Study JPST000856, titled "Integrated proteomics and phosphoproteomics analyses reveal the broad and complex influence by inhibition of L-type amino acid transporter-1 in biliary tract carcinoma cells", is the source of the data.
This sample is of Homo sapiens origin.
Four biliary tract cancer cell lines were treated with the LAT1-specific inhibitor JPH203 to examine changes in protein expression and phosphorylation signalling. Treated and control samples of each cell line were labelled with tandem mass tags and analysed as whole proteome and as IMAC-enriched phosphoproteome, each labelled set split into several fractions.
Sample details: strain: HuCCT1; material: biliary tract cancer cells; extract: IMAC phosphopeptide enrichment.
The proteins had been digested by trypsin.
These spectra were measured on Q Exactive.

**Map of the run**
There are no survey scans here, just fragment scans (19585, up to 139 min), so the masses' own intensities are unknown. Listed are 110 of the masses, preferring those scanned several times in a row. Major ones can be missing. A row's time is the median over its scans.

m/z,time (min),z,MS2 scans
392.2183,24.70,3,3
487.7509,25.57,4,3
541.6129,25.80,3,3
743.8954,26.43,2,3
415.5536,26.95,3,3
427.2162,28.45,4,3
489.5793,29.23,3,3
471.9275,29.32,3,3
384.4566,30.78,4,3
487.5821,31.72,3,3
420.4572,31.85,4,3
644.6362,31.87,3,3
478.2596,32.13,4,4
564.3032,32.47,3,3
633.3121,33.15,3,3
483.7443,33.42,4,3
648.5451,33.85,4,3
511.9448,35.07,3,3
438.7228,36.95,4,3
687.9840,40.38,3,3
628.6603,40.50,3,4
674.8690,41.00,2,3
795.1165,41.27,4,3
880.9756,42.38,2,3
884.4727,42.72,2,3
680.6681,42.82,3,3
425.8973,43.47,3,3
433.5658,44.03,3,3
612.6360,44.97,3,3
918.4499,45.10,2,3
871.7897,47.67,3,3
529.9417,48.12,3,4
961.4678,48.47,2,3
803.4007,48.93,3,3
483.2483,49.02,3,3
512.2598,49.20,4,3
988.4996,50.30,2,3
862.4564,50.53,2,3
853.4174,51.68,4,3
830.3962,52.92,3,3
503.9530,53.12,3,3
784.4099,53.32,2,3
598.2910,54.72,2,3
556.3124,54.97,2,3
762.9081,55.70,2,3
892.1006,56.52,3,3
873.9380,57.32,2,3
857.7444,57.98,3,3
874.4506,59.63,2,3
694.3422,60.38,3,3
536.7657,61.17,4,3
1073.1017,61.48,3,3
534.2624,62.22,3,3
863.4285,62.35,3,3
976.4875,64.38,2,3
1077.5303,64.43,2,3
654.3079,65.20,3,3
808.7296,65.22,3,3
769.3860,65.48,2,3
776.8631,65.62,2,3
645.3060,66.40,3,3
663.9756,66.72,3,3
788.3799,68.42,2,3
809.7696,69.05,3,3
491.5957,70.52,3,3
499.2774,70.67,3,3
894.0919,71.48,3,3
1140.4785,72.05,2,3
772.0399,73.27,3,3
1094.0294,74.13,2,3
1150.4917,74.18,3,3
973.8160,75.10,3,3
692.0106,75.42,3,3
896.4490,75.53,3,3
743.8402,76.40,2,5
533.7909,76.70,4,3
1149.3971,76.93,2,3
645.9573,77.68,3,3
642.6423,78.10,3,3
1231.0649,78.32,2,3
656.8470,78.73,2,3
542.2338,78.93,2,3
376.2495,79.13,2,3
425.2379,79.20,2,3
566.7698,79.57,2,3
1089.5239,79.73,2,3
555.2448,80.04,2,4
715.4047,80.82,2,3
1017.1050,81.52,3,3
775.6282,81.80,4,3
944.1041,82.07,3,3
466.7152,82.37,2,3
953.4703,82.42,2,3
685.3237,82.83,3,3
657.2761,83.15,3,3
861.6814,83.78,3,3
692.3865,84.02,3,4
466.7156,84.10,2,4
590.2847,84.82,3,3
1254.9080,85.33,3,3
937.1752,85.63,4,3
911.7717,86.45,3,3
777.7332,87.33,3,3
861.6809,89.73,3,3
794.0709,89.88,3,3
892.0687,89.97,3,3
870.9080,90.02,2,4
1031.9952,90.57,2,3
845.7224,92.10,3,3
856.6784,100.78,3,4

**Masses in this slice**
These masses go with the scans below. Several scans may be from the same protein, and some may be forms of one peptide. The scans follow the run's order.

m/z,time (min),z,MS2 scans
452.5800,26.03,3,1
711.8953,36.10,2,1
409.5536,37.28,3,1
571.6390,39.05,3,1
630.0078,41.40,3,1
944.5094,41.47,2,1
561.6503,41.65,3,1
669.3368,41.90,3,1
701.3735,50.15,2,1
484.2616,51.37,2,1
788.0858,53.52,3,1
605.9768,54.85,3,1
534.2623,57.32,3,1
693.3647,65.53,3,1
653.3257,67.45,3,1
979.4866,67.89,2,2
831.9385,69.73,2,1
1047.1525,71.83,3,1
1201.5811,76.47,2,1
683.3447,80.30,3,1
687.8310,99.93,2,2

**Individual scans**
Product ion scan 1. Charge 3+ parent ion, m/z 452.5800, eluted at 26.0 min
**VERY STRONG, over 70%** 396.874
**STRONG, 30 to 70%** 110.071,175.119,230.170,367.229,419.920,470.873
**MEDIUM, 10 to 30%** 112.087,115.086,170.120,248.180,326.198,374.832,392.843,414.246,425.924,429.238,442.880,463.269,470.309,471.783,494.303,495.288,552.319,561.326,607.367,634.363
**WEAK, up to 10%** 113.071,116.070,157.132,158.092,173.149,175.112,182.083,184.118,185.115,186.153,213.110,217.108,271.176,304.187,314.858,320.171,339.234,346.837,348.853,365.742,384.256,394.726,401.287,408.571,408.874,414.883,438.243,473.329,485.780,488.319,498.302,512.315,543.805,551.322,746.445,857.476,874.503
Peptide matches:
- [TMT6plex]-HQRHS[Phospho]LLR	almost certain
From: Nesprin-4 (SYNE4, Q8N205)
Annotated peaks: 110.071 [imm H], 112.087 [imm R-NH3], 158.092 [y1-NH3], 175.119 [y1], 184.118 [b1^2], 230.170 [whole tag], 271.176 [y2-NH3], 304.187 [y5-H3PO4^2], 326.198 [b3^2], 339.234 [a1], 367.229 [b1], 384.256 [y3-NH3], 394.726 [b4^2], 401.287 [y3], 419.920 [precursor-H3PO4^3], 429.238 [b5-H3PO4^2], 470.309 [y4-H3PO4], 485.780 [b6-H3PO4^2], 495.288 [b2], 607.367 [y5-H3PO4], 634.363 [b3-NH3], 857.476 [b5-H3PO4]

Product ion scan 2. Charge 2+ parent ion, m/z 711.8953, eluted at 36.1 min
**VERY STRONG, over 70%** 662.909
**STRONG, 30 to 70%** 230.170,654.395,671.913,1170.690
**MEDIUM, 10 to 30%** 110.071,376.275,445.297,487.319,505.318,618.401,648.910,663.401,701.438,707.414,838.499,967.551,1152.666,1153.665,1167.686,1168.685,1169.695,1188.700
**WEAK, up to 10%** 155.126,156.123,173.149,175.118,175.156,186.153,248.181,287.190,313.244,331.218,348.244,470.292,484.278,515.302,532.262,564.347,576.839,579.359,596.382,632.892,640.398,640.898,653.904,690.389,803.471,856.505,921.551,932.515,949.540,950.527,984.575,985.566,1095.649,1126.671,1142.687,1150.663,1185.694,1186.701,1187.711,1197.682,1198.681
Peptide matches:
- [TMT6plex]-TRHT[Phospho]LEK[TMT6plex]	almost certain
From: Caveolae-associated protein 1 (CAVIN1, Q6NZI2)
Annotated peaks: 110.071 [imm H], 230.170 [whole tag], 331.218 [b1], 376.275 [y1], 470.292 [b2-NH3], 487.319 [b2], 505.318 [y2], 596.382 [a3], 618.401 [y3], 662.909 [precursor-H3PO4^2], 701.438 [y4-H3PO4], 707.414 [b4-H3PO4], 838.499 [y5-H3PO4], 949.540 [b6-H3PO4]

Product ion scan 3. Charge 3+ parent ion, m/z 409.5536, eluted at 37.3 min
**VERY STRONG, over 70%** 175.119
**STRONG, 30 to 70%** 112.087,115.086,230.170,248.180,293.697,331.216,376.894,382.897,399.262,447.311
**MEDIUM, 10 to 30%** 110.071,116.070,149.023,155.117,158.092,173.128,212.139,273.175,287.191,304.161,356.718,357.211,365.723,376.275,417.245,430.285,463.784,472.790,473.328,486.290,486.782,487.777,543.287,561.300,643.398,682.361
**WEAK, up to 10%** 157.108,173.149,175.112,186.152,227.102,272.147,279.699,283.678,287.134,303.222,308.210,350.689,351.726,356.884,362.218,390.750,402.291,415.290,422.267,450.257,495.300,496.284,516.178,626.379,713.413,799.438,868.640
Peptide matches:
- [TMT6plex]-TVRGS[Phospho]LER	almost certain
From: Caveolae-associated protein 1 (CAVIN1, Q6NZI2)
Annotated peaks: 112.087 [imm R-NH3], 157.108 [y1-H2O], 158.092 [y1-NH3], 175.119 [y1], 230.170 [whole tag], 272.147 [y5-H3PO4^2], 287.134 [y2-NH3], 293.697 [b3^2], 303.222 [a1], 304.161 [y2], 331.216 [b1], 356.718 [b5-H3PO4^2], 376.894 [precursor-H3PO4^3], 402.291 [a2], 417.245 [y3], 430.285 [b2], 543.287 [y5-H3PO4], 626.379 [b4-NH3]

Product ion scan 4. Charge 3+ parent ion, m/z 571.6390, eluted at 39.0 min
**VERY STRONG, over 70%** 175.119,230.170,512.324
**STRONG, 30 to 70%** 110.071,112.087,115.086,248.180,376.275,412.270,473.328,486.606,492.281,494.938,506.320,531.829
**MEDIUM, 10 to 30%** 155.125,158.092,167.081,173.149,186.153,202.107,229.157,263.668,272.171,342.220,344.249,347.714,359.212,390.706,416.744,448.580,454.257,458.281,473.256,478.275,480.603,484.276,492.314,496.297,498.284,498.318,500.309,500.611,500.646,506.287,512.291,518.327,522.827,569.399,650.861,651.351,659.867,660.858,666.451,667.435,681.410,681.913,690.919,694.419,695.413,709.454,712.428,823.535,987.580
Peptide matches:
- [TMT6plex]-ARS[Phospho]VS[Phospho]PPPK[TMT6plex]R	highly likely
From: Serine/arginine-rich splicing factor 6 (SRSF6, Q13247)
Annotated peaks: 112.087 [imm R-NH3], 158.092 [y1-NH3], 175.119 [y1], 229.157 [b2^2], 230.170 [whole tag], 263.668 [b3-H3PO4^2], 412.270 [y5^2], 709.454 [y4-NH3], 823.535 [y5]

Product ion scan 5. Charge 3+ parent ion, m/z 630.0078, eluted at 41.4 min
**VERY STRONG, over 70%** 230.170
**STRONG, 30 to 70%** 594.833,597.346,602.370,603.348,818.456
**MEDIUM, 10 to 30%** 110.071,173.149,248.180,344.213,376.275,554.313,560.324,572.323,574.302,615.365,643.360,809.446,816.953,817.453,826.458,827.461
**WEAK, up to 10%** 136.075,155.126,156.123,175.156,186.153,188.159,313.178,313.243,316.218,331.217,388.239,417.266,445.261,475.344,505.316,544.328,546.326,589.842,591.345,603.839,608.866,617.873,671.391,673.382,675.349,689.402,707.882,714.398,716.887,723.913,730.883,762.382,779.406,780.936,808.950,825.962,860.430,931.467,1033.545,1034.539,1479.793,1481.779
Peptide matches:
- [TMT6plex]-NTETSK[TMT6plex]S[Phospho]PEK[TMT6plex]	highly likely
From: AP-3 complex subunit delta-1 (AP3D1, O14617)
Annotated peaks: 230.170 [whole tag], 316.218 [a1], 344.213 [b1], 376.275 [y1], 417.266 [a2], 445.261 [b2], 505.316 [y2], 560.324 [b6^2], 574.302 [b3], 594.833 [b7-H3PO4^2], 597.346 [precursor-H3PO4^3], 602.370 [y3], 608.866 [y7-H3PO4^2], 643.360 [b8-H3PO4^2], 671.391 [y4-H3PO4], 673.382 [y8-H3PO4^2], 675.349 [b4], 707.882 [b9-H3PO4^2], 723.913 [y9-H3PO4^2], 762.382 [b5]

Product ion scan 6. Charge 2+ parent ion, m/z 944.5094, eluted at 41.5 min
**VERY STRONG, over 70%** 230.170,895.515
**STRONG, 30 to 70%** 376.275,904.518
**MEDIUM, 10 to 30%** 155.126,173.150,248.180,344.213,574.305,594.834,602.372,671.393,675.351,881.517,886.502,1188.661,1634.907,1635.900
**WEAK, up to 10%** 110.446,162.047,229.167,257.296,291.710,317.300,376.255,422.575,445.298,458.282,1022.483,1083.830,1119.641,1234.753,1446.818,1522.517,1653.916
Same neutral mass as scan 5, in a different charge state and at about the same time. The peaks in common include that scan's b1, b3, b4, y1 and y3.
Peptide matches:
- [TMT6plex]-NTETSK[TMT6plex]S[Phospho]PEK[TMT6plex]	almost certain
From: AP-3 complex subunit delta-1 (AP3D1, O14617)
Annotated peaks: 230.170 [whole tag], 344.213 [b1], 376.275 [y1], 445.298 [int SK[TMT6plex]], 574.305 [b3], 594.834 [b7-H3PO4^2], 602.372 [y3], 671.393 [y4-H3PO4], 675.351 [b4], 895.515 [precursor-H3PO4^2], 1119.641 [b6], 1188.661 [b7-H3PO4], 1446.818 [y9-H3PO4]

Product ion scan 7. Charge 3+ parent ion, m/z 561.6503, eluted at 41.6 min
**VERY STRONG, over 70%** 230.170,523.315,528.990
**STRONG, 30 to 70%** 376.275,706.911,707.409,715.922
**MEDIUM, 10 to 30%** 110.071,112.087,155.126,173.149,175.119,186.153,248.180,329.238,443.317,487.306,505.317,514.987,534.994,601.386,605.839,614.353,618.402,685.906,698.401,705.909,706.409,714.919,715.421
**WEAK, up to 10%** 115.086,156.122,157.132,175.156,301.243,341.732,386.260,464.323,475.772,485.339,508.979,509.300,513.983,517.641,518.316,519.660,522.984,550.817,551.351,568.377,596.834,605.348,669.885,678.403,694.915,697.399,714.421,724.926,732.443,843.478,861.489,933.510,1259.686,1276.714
Peptide matches:
- [TMT6plex]-VRT[Phospho]RENLEK[TMT6plex]	almost certain
From: Caveolae-associated protein 1 (CAVIN1, Q6NZI2)
Annotated peaks: 112.087 [imm R-NH3], 230.170 [whole tag], 301.243 [a1], 329.238 [b1], 376.275 [y1], 485.339 [b2], 487.306 [y2-H2O], 505.317 [y2], 509.300 [y6^2], 528.990 [precursor-H3PO4^3], 550.817 [y7-H3PO4^2], 568.377 [b3-H3PO4], 605.348 [b8-H3PO4^2], 618.402 [y3], 715.421 [y4-NH3], 732.443 [y4], 843.478 [y5-H2O], 861.489 [y5]

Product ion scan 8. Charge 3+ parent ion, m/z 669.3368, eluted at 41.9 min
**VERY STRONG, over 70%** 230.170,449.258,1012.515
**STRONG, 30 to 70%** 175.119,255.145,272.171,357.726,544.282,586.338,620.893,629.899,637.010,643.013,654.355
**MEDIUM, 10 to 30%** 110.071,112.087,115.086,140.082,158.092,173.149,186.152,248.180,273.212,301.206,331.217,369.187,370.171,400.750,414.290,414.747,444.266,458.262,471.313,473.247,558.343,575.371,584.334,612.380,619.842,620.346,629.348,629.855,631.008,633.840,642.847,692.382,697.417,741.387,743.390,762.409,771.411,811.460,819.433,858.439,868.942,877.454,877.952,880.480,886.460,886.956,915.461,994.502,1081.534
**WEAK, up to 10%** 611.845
Peptide matches: no confident match

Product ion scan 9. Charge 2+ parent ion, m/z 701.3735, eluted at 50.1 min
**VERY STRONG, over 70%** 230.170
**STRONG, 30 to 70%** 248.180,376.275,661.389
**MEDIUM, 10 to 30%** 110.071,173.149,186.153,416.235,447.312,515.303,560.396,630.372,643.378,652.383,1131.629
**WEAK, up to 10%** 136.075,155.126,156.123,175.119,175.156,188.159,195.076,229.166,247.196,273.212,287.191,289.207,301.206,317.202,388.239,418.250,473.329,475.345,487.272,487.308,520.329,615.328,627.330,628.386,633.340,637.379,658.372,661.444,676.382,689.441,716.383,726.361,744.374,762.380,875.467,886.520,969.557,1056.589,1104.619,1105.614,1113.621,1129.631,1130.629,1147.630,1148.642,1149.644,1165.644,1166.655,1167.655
Peptide matches:
- [TMT6plex]-STS[Phospho]QELAK[TMT6plex]	almost certain
From: Solute carrier family 45 member 4 (SLC45A4, Q5BKX6)
Annotated peaks: 230.170 [whole tag], 289.207 [a1], 317.202 [b1], 376.275 [y1], 418.250 [b2], 447.312 [y2], 487.272 [b3-H3PO4], 560.396 [y3], 615.328 [b4-H3PO4], 652.383 [precursor-H3PO4^2], 689.441 [y4], 744.374 [b5-H3PO4], 886.520 [y6-H3PO4]

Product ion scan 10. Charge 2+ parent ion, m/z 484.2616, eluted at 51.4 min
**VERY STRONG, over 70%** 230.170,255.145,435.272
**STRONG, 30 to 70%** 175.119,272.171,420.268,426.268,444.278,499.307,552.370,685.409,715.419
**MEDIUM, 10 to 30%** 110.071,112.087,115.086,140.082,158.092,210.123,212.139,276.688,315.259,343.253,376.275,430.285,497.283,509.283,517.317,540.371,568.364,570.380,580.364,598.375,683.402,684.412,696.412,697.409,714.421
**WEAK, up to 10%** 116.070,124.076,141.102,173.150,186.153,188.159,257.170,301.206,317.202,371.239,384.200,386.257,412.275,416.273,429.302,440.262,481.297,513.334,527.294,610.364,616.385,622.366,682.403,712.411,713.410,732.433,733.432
Peptide matches: unknown

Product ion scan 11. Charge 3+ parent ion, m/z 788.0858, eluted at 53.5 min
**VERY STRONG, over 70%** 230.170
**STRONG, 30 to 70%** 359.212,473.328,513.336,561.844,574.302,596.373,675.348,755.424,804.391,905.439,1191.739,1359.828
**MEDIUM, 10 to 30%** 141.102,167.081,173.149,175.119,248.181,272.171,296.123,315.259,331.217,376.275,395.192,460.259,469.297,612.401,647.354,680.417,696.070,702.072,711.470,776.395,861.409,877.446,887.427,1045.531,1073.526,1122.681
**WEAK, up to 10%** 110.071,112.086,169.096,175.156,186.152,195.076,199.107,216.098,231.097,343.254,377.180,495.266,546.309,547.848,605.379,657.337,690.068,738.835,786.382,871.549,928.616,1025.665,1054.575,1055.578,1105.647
Peptide matches:
- [TMT6plex]-ETNTETPAPS[Phospho]PTVVRPK[TMT6plex]	almost certain
From: Protein KIBRA (WWC1, Q8IX03)
Annotated peaks: 112.086 [imm R-NH3], 141.102 [int PA-CO], 169.096 [int PA], 199.107 [int TP], 216.098 [int TN], 230.170 [whole tag], 231.097 [int TE], 331.217 [a1], 359.212 [b1], 376.275 [y1], 460.259 [b2], 473.328 [y2], 513.336 [y7^2], 546.309 [a3], 547.848 [y8-H3PO4^2], 574.302 [b3], 596.373 [y9-H3PO4^2], 612.401 [y3-NH3], 647.354 [a4], 657.337 [b4-H2O], 675.348 [b4], 680.417 [y11-H3PO4^2], 711.470 [y4-NH3], 755.424 [precursor-H3PO4^3], 776.395 [a5], 786.382 [b5-H2O], 804.391 [b5], 877.446 [a6], 887.427 [b6-H2O], 905.439 [b6], 928.616 [y6], 1025.665 [y7], 1045.531 [a8], 1073.526 [b8], 1191.739 [y9-H3PO4], 1359.828 [y11-H3PO4]

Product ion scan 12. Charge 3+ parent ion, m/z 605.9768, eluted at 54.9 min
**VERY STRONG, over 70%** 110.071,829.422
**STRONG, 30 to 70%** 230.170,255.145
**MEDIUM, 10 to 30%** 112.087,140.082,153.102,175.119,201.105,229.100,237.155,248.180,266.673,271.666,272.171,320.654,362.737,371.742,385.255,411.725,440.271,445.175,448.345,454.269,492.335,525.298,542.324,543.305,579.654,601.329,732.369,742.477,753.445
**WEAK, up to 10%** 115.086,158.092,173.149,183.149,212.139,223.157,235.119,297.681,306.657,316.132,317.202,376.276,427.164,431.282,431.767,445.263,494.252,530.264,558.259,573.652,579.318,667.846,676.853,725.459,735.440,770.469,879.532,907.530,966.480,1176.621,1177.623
Peptide matches:
- [TMT6plex]-SRS[Phospho]PLHPMSEIPR	almost certain
From: E3 ubiquitin-protein ligase RLIM (RLIM, Q9NVW2)
Annotated peaks: 110.071 [imm H], 112.087 [imm R-NH3], 158.092 [y1-NH3], 175.119 [y1], 201.105 [int PM-CO], 229.100 [int PM], 230.170 [whole tag], 235.119 [int HP], 237.155 [b2^2], 255.145 [y2-NH3], 271.666 [b3-H3PO4^2], 272.171 [y2], 316.132 [int PMS], 317.202 [b1], 320.654 [b3^2], 385.255 [y3], 445.175 [int PMSE], 445.263 [b6-H3PO4^2], 494.252 [b6^2], 542.324 [b3-H3PO4], 558.259 [int PMSEI], 601.329 [y5], 732.369 [y6], 829.422 [y7], 966.480 [y8], 1176.621 [y10], 1177.623 [y10 isotope]

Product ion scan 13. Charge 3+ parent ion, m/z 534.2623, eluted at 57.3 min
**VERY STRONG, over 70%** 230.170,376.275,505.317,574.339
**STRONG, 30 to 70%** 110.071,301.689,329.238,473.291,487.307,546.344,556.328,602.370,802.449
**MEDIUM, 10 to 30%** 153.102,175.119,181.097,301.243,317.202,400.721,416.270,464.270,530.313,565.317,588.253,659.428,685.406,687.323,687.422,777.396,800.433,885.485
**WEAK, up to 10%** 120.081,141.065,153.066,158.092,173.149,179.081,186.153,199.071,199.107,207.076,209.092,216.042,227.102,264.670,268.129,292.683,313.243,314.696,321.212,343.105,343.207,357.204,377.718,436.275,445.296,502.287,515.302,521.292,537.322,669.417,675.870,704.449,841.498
Peptide matches:
- [TMT6plex]-SFTPDHVVY[Phospho]AR	almost certain
From: Caveolae-associated protein 1 (CAVIN1, Q6NZI2)
Annotated peaks: 110.071 [imm H], 120.081 [imm F], 158.092 [y1-NH3], 175.119 [y1], 216.042 [imm Y(ph)], 230.170 [whole tag], 317.202 [b1], 436.275 [a2], 464.270 [b2], 537.322 [a3], 565.317 [b3], 588.253 [y4], 687.323 [y5], 777.396 [b5]

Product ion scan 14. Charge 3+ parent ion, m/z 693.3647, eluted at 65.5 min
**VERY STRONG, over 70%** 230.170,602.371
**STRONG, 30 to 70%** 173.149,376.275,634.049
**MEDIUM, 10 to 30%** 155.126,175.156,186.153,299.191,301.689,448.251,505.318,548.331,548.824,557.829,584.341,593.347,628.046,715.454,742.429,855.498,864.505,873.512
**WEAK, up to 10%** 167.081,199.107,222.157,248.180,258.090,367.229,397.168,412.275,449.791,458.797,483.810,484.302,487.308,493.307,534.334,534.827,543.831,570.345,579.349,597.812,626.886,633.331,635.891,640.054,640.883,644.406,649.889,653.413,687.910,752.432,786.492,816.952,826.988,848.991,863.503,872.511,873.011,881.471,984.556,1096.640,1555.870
Peptide matches:
- [TMT6plex]-S[Phospho]LK[TMT6plex]ES[Phospho]EALPEK[TMT6plex]	almost certain
From: Caveolae-associated protein 1 (CAVIN1, Q6NZI2)
Annotated peaks: 230.170 [whole tag], 301.689 [y3^2], 376.275 [y1], 397.168 [b1], 412.275 [b2-H3PO4], 449.791 [b4-H3PO4^2], 487.308 [y2-H2O], 505.318 [y2], 597.812 [b6-H3PO4^2], 602.371 [y3], 633.331 [b7-H3PO4^2], 715.454 [y4], 786.492 [y5], 984.556 [y7-H3PO4]

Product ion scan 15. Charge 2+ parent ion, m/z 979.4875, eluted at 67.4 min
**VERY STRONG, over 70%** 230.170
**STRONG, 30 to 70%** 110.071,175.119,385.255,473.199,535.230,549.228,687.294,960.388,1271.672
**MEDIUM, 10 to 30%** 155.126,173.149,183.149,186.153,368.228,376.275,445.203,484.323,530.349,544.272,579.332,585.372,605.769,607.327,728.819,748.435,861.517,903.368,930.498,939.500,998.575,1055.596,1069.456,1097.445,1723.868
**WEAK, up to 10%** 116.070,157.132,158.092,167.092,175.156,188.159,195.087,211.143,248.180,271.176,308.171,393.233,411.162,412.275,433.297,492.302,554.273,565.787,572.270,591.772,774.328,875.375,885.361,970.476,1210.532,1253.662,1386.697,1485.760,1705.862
Peptide matches:
- [TMT6plex]-Y[Phospho]VDSEGHLYTVPIR	almost certain
From: Caveolin-1 (CAV1, Q03135)
Annotated peaks: 110.071 [imm H], 158.092 [y1-NH3], 167.092 [int GH-CO], 175.119 [y1], 183.149 [int PI-CO], 195.087 [int GH], 211.143 [int PI], 230.170 [whole tag], 271.176 [y2-NH3], 308.171 [int GHL], 368.228 [y3-NH3], 385.255 [y3], 411.162 [int SEGH], 445.203 [a1], 473.199 [b1], 484.323 [y4], 544.272 [a2], 549.228 [b7^2], 572.270 [b2], 585.372 [y5], 605.769 [b8^2], 687.294 [b3], 728.819 [b10-H2O^2], 748.435 [y6], 774.328 [b4], 861.517 [y7], 875.375 [a5], 885.361 [b5-H2O], 903.368 [b5], 930.498 [precursor-H3PO4^2], 960.388 [b6], 970.476 [precursor-H2O^2], 998.575 [y8], 1055.596 [y9], 1069.456 [a7], 1097.445 [b7], 1210.532 [b8], 1253.662 [y11-H2O], 1271.672 [y11], 1386.697 [y12], 1485.760 [y13]

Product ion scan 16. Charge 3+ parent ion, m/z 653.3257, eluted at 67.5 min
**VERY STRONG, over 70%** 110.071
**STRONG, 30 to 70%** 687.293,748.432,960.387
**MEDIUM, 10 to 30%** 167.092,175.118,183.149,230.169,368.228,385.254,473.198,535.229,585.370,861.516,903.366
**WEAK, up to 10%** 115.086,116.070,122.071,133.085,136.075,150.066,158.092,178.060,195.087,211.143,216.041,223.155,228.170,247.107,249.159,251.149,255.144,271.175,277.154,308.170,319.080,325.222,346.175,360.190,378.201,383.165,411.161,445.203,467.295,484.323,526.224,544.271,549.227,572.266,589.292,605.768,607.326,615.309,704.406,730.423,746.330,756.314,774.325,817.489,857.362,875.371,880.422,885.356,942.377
Same neutral mass as scan 15, in a different charge state and at about the same time. The peaks in common include scan 15's b7^2, b8^2, y1, y3, y4, y5, y6 and y7.
Peptide matches:
- [TMT6plex]-Y[Phospho]VDSEGHLYTVPIR	almost certain
From: Caveolin-1 (CAV1, Q03135)
Annotated peaks: 110.071 [imm H], 136.075 [imm Y], 158.092 [y1-NH3], 167.092 [int GH-CO], 175.118 [y1], 183.149 [int PI-CO], 195.087 [int GH], 211.143 [int PI], 216.041 [imm Y(ph)], 223.155 [int HL-CO], 230.169 [whole tag], 249.159 [int LY-CO], 251.149 [int HL], 271.175 [y2-NH3], 277.154 [int LY], 308.170 [int GHL], 360.190 [int LYT-H2O], 368.228 [y3-NH3], 378.201 [int LYT], 385.254 [y3], 411.161 [int SEGH], 445.203 [a1], 467.295 [y4-NH3], 473.198 [b1], 484.323 [y4], 544.271 [a2], 549.227 [b7^2], 572.266 [b2], 585.370 [y5], 605.768 [b8^2], 687.293 [b3], 730.423 [y6-H2O], 746.330 [a4], 748.432 [y6], 756.314 [b4-H2O], 774.325 [b4], 861.516 [y7], 875.371 [a5], 885.356 [b5-H2O], 903.366 [b5], 942.377 [b6-H2O], 960.387 [b6]

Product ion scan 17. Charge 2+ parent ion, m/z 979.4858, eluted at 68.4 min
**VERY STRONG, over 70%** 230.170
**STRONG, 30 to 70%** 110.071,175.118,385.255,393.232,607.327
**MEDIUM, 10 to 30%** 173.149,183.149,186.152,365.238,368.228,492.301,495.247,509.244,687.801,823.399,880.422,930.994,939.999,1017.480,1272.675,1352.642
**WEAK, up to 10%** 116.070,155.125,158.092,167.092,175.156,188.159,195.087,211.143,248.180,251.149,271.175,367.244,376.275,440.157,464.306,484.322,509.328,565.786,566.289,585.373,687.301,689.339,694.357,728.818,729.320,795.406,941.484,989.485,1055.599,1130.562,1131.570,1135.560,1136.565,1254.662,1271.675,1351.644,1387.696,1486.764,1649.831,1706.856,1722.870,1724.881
The same neutral mass as scan 16, in a different charge state. A modification may sit on another residue here, which would move the fragments between the two sites. The peaks in common include that scan's y1, y3, y4 and y5.
Peptide matches:
- [TMT6plex]-YVDSEGHLY[Phospho]TVPIR	almost certain
From: Caveolin-1 (CAV1, Q03135)
Annotated peaks: 110.071 [imm H], 158.092 [y1-NH3], 167.092 [int GH-CO], 175.118 [y1], 183.149 [int PI-CO], 195.087 [int GH], 211.143 [int PI], 230.170 [whole tag], 251.149 [int HL], 271.175 [y2-NH3], 365.238 [a1], 367.244 [y3-H2O], 368.228 [y3-NH3], 385.255 [y3], 393.232 [b1], 464.306 [a2], 484.322 [y4], 492.301 [b2], 509.244 [b7^2], 565.786 [b8^2], 585.373 [y5], 607.327 [b3], 687.301 [b9^2], 694.357 [b4], 728.818 [b10-H2O^2], 729.320 [b10-H2O^2 isotope], 795.406 [a5], 823.399 [b5], 880.422 [b6], 941.484 [y7], 989.485 [a7], 1017.480 [b7], 1130.562 [b8], 1131.570 [b8 isotope], 1135.560 [y9], 1136.565 [y9 isotope], 1351.644 [y11]

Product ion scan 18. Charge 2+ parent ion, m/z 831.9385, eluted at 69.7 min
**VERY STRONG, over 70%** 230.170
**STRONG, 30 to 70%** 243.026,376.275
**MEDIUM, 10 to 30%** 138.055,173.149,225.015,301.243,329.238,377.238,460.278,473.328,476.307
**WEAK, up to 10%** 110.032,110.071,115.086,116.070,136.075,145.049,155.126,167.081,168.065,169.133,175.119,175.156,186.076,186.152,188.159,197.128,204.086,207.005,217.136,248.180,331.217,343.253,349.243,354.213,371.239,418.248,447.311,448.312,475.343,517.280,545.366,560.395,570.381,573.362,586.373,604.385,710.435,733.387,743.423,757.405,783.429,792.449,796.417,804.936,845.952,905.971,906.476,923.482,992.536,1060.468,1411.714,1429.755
Peptide matches:
- [TMT6plex]-VMIY[Phospho]QDEVK[TMT6plex]	highly likely
From: Caveolae-associated protein 1 (CAVIN1, Q6NZI2)
Annotated peaks: 136.075 [imm Y], 230.170 [whole tag], 301.243 [a1], 329.238 [b1], 376.275 [y1], 460.278 [b2], 475.343 [y2], 545.366 [a3], 573.362 [b3], 586.373 [y3-H2O], 604.385 [y3]

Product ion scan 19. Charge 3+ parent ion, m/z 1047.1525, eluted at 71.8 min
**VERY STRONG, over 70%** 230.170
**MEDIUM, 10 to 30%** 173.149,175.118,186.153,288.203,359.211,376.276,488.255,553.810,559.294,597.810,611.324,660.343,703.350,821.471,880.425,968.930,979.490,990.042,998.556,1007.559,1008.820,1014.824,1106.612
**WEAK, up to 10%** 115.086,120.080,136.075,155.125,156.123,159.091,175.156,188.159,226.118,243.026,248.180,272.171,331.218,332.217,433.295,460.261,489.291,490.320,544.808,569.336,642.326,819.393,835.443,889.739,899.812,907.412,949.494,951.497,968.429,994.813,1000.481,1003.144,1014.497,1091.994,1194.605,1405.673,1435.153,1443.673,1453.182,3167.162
Peptide matches:
- [TMT6plex]-EEATYGVWAERDS[Phospho]DDERPSFGGK[TMT6plex]	almost certain
From: Tuftelin-interacting protein 11 (TFIP11, Q9UBB9)
Annotated peaks: 120.080 [imm F], 136.075 [imm Y], 159.091 [imm W], 230.170 [whole tag], 331.218 [a1], 359.211 [b1], 376.276 [y1], 433.295 [y2], 460.261 [a2], 488.255 [b2], 489.291 [y7^2], 490.320 [y3], 544.808 [y8-H2O^2], 553.810 [y8^2], 559.294 [b3], 611.324 [y9^2], 642.326 [b4-H2O], 660.343 [b4], 703.350 [y11-H3PO4^2], 821.471 [y6], 880.425 [b6], 951.497 [a7], 968.429 [b15-H3PO4^2], 968.930 [b15-H3PO4^2 isotope], 979.490 [b7], 1014.497 [precursor-H3PO4^3], 1014.824 [precursor-H3PO4^3 isotope], 1106.612 [y8], 1405.673 [y11-H3PO4]

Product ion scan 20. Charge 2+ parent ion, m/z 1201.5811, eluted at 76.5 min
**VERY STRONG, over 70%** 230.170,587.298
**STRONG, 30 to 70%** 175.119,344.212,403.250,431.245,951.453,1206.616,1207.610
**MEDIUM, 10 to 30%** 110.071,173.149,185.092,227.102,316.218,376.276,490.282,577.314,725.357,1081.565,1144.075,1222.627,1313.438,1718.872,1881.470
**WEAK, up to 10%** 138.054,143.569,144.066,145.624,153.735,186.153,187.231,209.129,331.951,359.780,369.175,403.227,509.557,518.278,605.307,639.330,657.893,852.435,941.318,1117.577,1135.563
Peptide matches:
- [TMT6plex]-NSSS[Phospho]PVSLDAALPESSNVYR	about even
- [TMT6plex]-NSSSPVS[Phospho]LDAALPESSNVYR	about even
Same sequence; the site is what is uncertain.
From: Ubiquitin carboxyl-terminal hydrolase 54 (USP54, Q70EL1)
Annotated peaks, assuming the first: 175.119 [y1], 227.102 [int PE], 230.170 [whole tag], 316.218 [a1], 344.212 [b1], 403.250 [a2], 431.245 [b2], 490.282 [a3], 518.278 [b3], 587.298 [b4-H3PO4], 725.357 [y6], 951.453 [y8], 1206.616 [y11], 1207.610 [y11 isotope]

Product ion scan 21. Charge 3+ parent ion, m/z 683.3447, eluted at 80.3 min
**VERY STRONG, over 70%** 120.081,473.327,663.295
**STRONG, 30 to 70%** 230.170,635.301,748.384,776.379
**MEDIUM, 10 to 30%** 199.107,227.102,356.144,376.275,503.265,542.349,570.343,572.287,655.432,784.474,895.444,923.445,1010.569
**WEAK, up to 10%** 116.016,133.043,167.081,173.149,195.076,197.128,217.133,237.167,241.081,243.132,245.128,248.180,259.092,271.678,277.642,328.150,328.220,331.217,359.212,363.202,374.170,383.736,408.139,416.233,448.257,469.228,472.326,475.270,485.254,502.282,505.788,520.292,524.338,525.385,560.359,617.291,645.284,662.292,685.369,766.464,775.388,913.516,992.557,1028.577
Peptide matches:
- [TMT6plex]-EEEK[TMT6plex]S[Phospho]PVS[Phospho]APK[TMT6plex]	more likely than not
From: Krueppel-like factor 10 (KLF10, Q13118), if the peptide is right
Annotated peaks: 230.170 [whole tag], 237.167 [y2^2], 331.217 [a1], 359.212 [b1], 376.275 [y1], 473.327 [y2], 617.291 [b3]

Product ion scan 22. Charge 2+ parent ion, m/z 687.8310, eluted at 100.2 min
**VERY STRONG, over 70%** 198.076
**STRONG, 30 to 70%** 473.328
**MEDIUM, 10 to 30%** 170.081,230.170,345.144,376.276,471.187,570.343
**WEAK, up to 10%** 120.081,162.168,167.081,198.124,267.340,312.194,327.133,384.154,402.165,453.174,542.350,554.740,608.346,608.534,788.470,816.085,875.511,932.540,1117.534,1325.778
Peptide matches: unassigned

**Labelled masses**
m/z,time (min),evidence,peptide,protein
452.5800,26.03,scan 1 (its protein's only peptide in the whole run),[TMT6plex]-HQRHS[Phospho]LLR,SYNE4 (rests on one peptide)
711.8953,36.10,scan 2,[TMT6plex]-TRHT[Phospho]LEK[TMT6plex],CAVIN1
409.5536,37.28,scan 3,[TMT6plex]-TVRGS[Phospho]LER,CAVIN1
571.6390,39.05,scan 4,[TMT6plex]-ARS[Phospho]VS[Phospho]PPPK[TMT6plex]R,SRSF6
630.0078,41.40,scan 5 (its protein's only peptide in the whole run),[TMT6plex]-NTETSK[TMT6plex]S[Phospho]PEK[TMT6plex],AP3D1 (rests on one peptide)
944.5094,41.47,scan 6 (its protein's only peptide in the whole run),[TMT6plex]-NTETSK[TMT6plex]S[Phospho]PEK[TMT6plex],AP3D1 (rests on one peptide)
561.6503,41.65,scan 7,[TMT6plex]-VRT[Phospho]RENLEK[TMT6plex],CAVIN1
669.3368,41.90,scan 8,no label,-
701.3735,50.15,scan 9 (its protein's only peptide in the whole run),[TMT6plex]-STS[Phospho]QELAK[TMT6plex],SLC45A4 (rests on one peptide)
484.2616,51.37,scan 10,no label,-
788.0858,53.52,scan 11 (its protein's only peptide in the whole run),[TMT6plex]-ETNTETPAPS[Phospho]PTVVRPK[TMT6plex],WWC1 (rests on one peptide)
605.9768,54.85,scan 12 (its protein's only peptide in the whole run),[TMT6plex]-SRS[Phospho]PLHPMSEIPR,RLIM (rests on one peptide)
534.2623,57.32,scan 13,[TMT6plex]-SFTPDHVVY[Phospho]AR,CAVIN1
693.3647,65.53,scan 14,[TMT6plex]-S[Phospho]LK[TMT6plex]ES[Phospho]EALPEK[TMT6plex],CAVIN1
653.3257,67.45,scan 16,[TMT6plex]-Y[Phospho]VDSEGHLYTVPIR,CAV1
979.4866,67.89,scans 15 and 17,[TMT6plex]-Y[Phospho]VDSEGHLYTVPIR,CAV1
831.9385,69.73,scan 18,[TMT6plex]-VMIY[Phospho]QDEVK[TMT6plex],CAVIN1
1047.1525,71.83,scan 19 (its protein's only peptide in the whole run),[TMT6plex]-EEATYGVWAERDS[Phospho]DDERPSFGGK[TMT6plex],TFIP11 (rests on one peptide)
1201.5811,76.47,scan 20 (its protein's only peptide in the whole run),[TMT6plex]-NSSS[Phospho]PVSLDAALPESSNVYR (site uncertain),USP54 (rests on one peptide)
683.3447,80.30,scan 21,[TMT6plex]-EEEK[TMT6plex]S[Phospho]PVS[Phospho]APK[TMT6plex] (uncertain),"KLF10, if the peptide is right"
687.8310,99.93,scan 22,no label,-

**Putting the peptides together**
- Scans 2, 3, 7, 13, 14 and 18: 6 peptides of Caveolae-associated protein 1 (CAVIN1, Q6NZI2). These scans cover residues 123-130, 153-161, 171-181, 246-254, 266-272 and 300-310 of its 390 residues.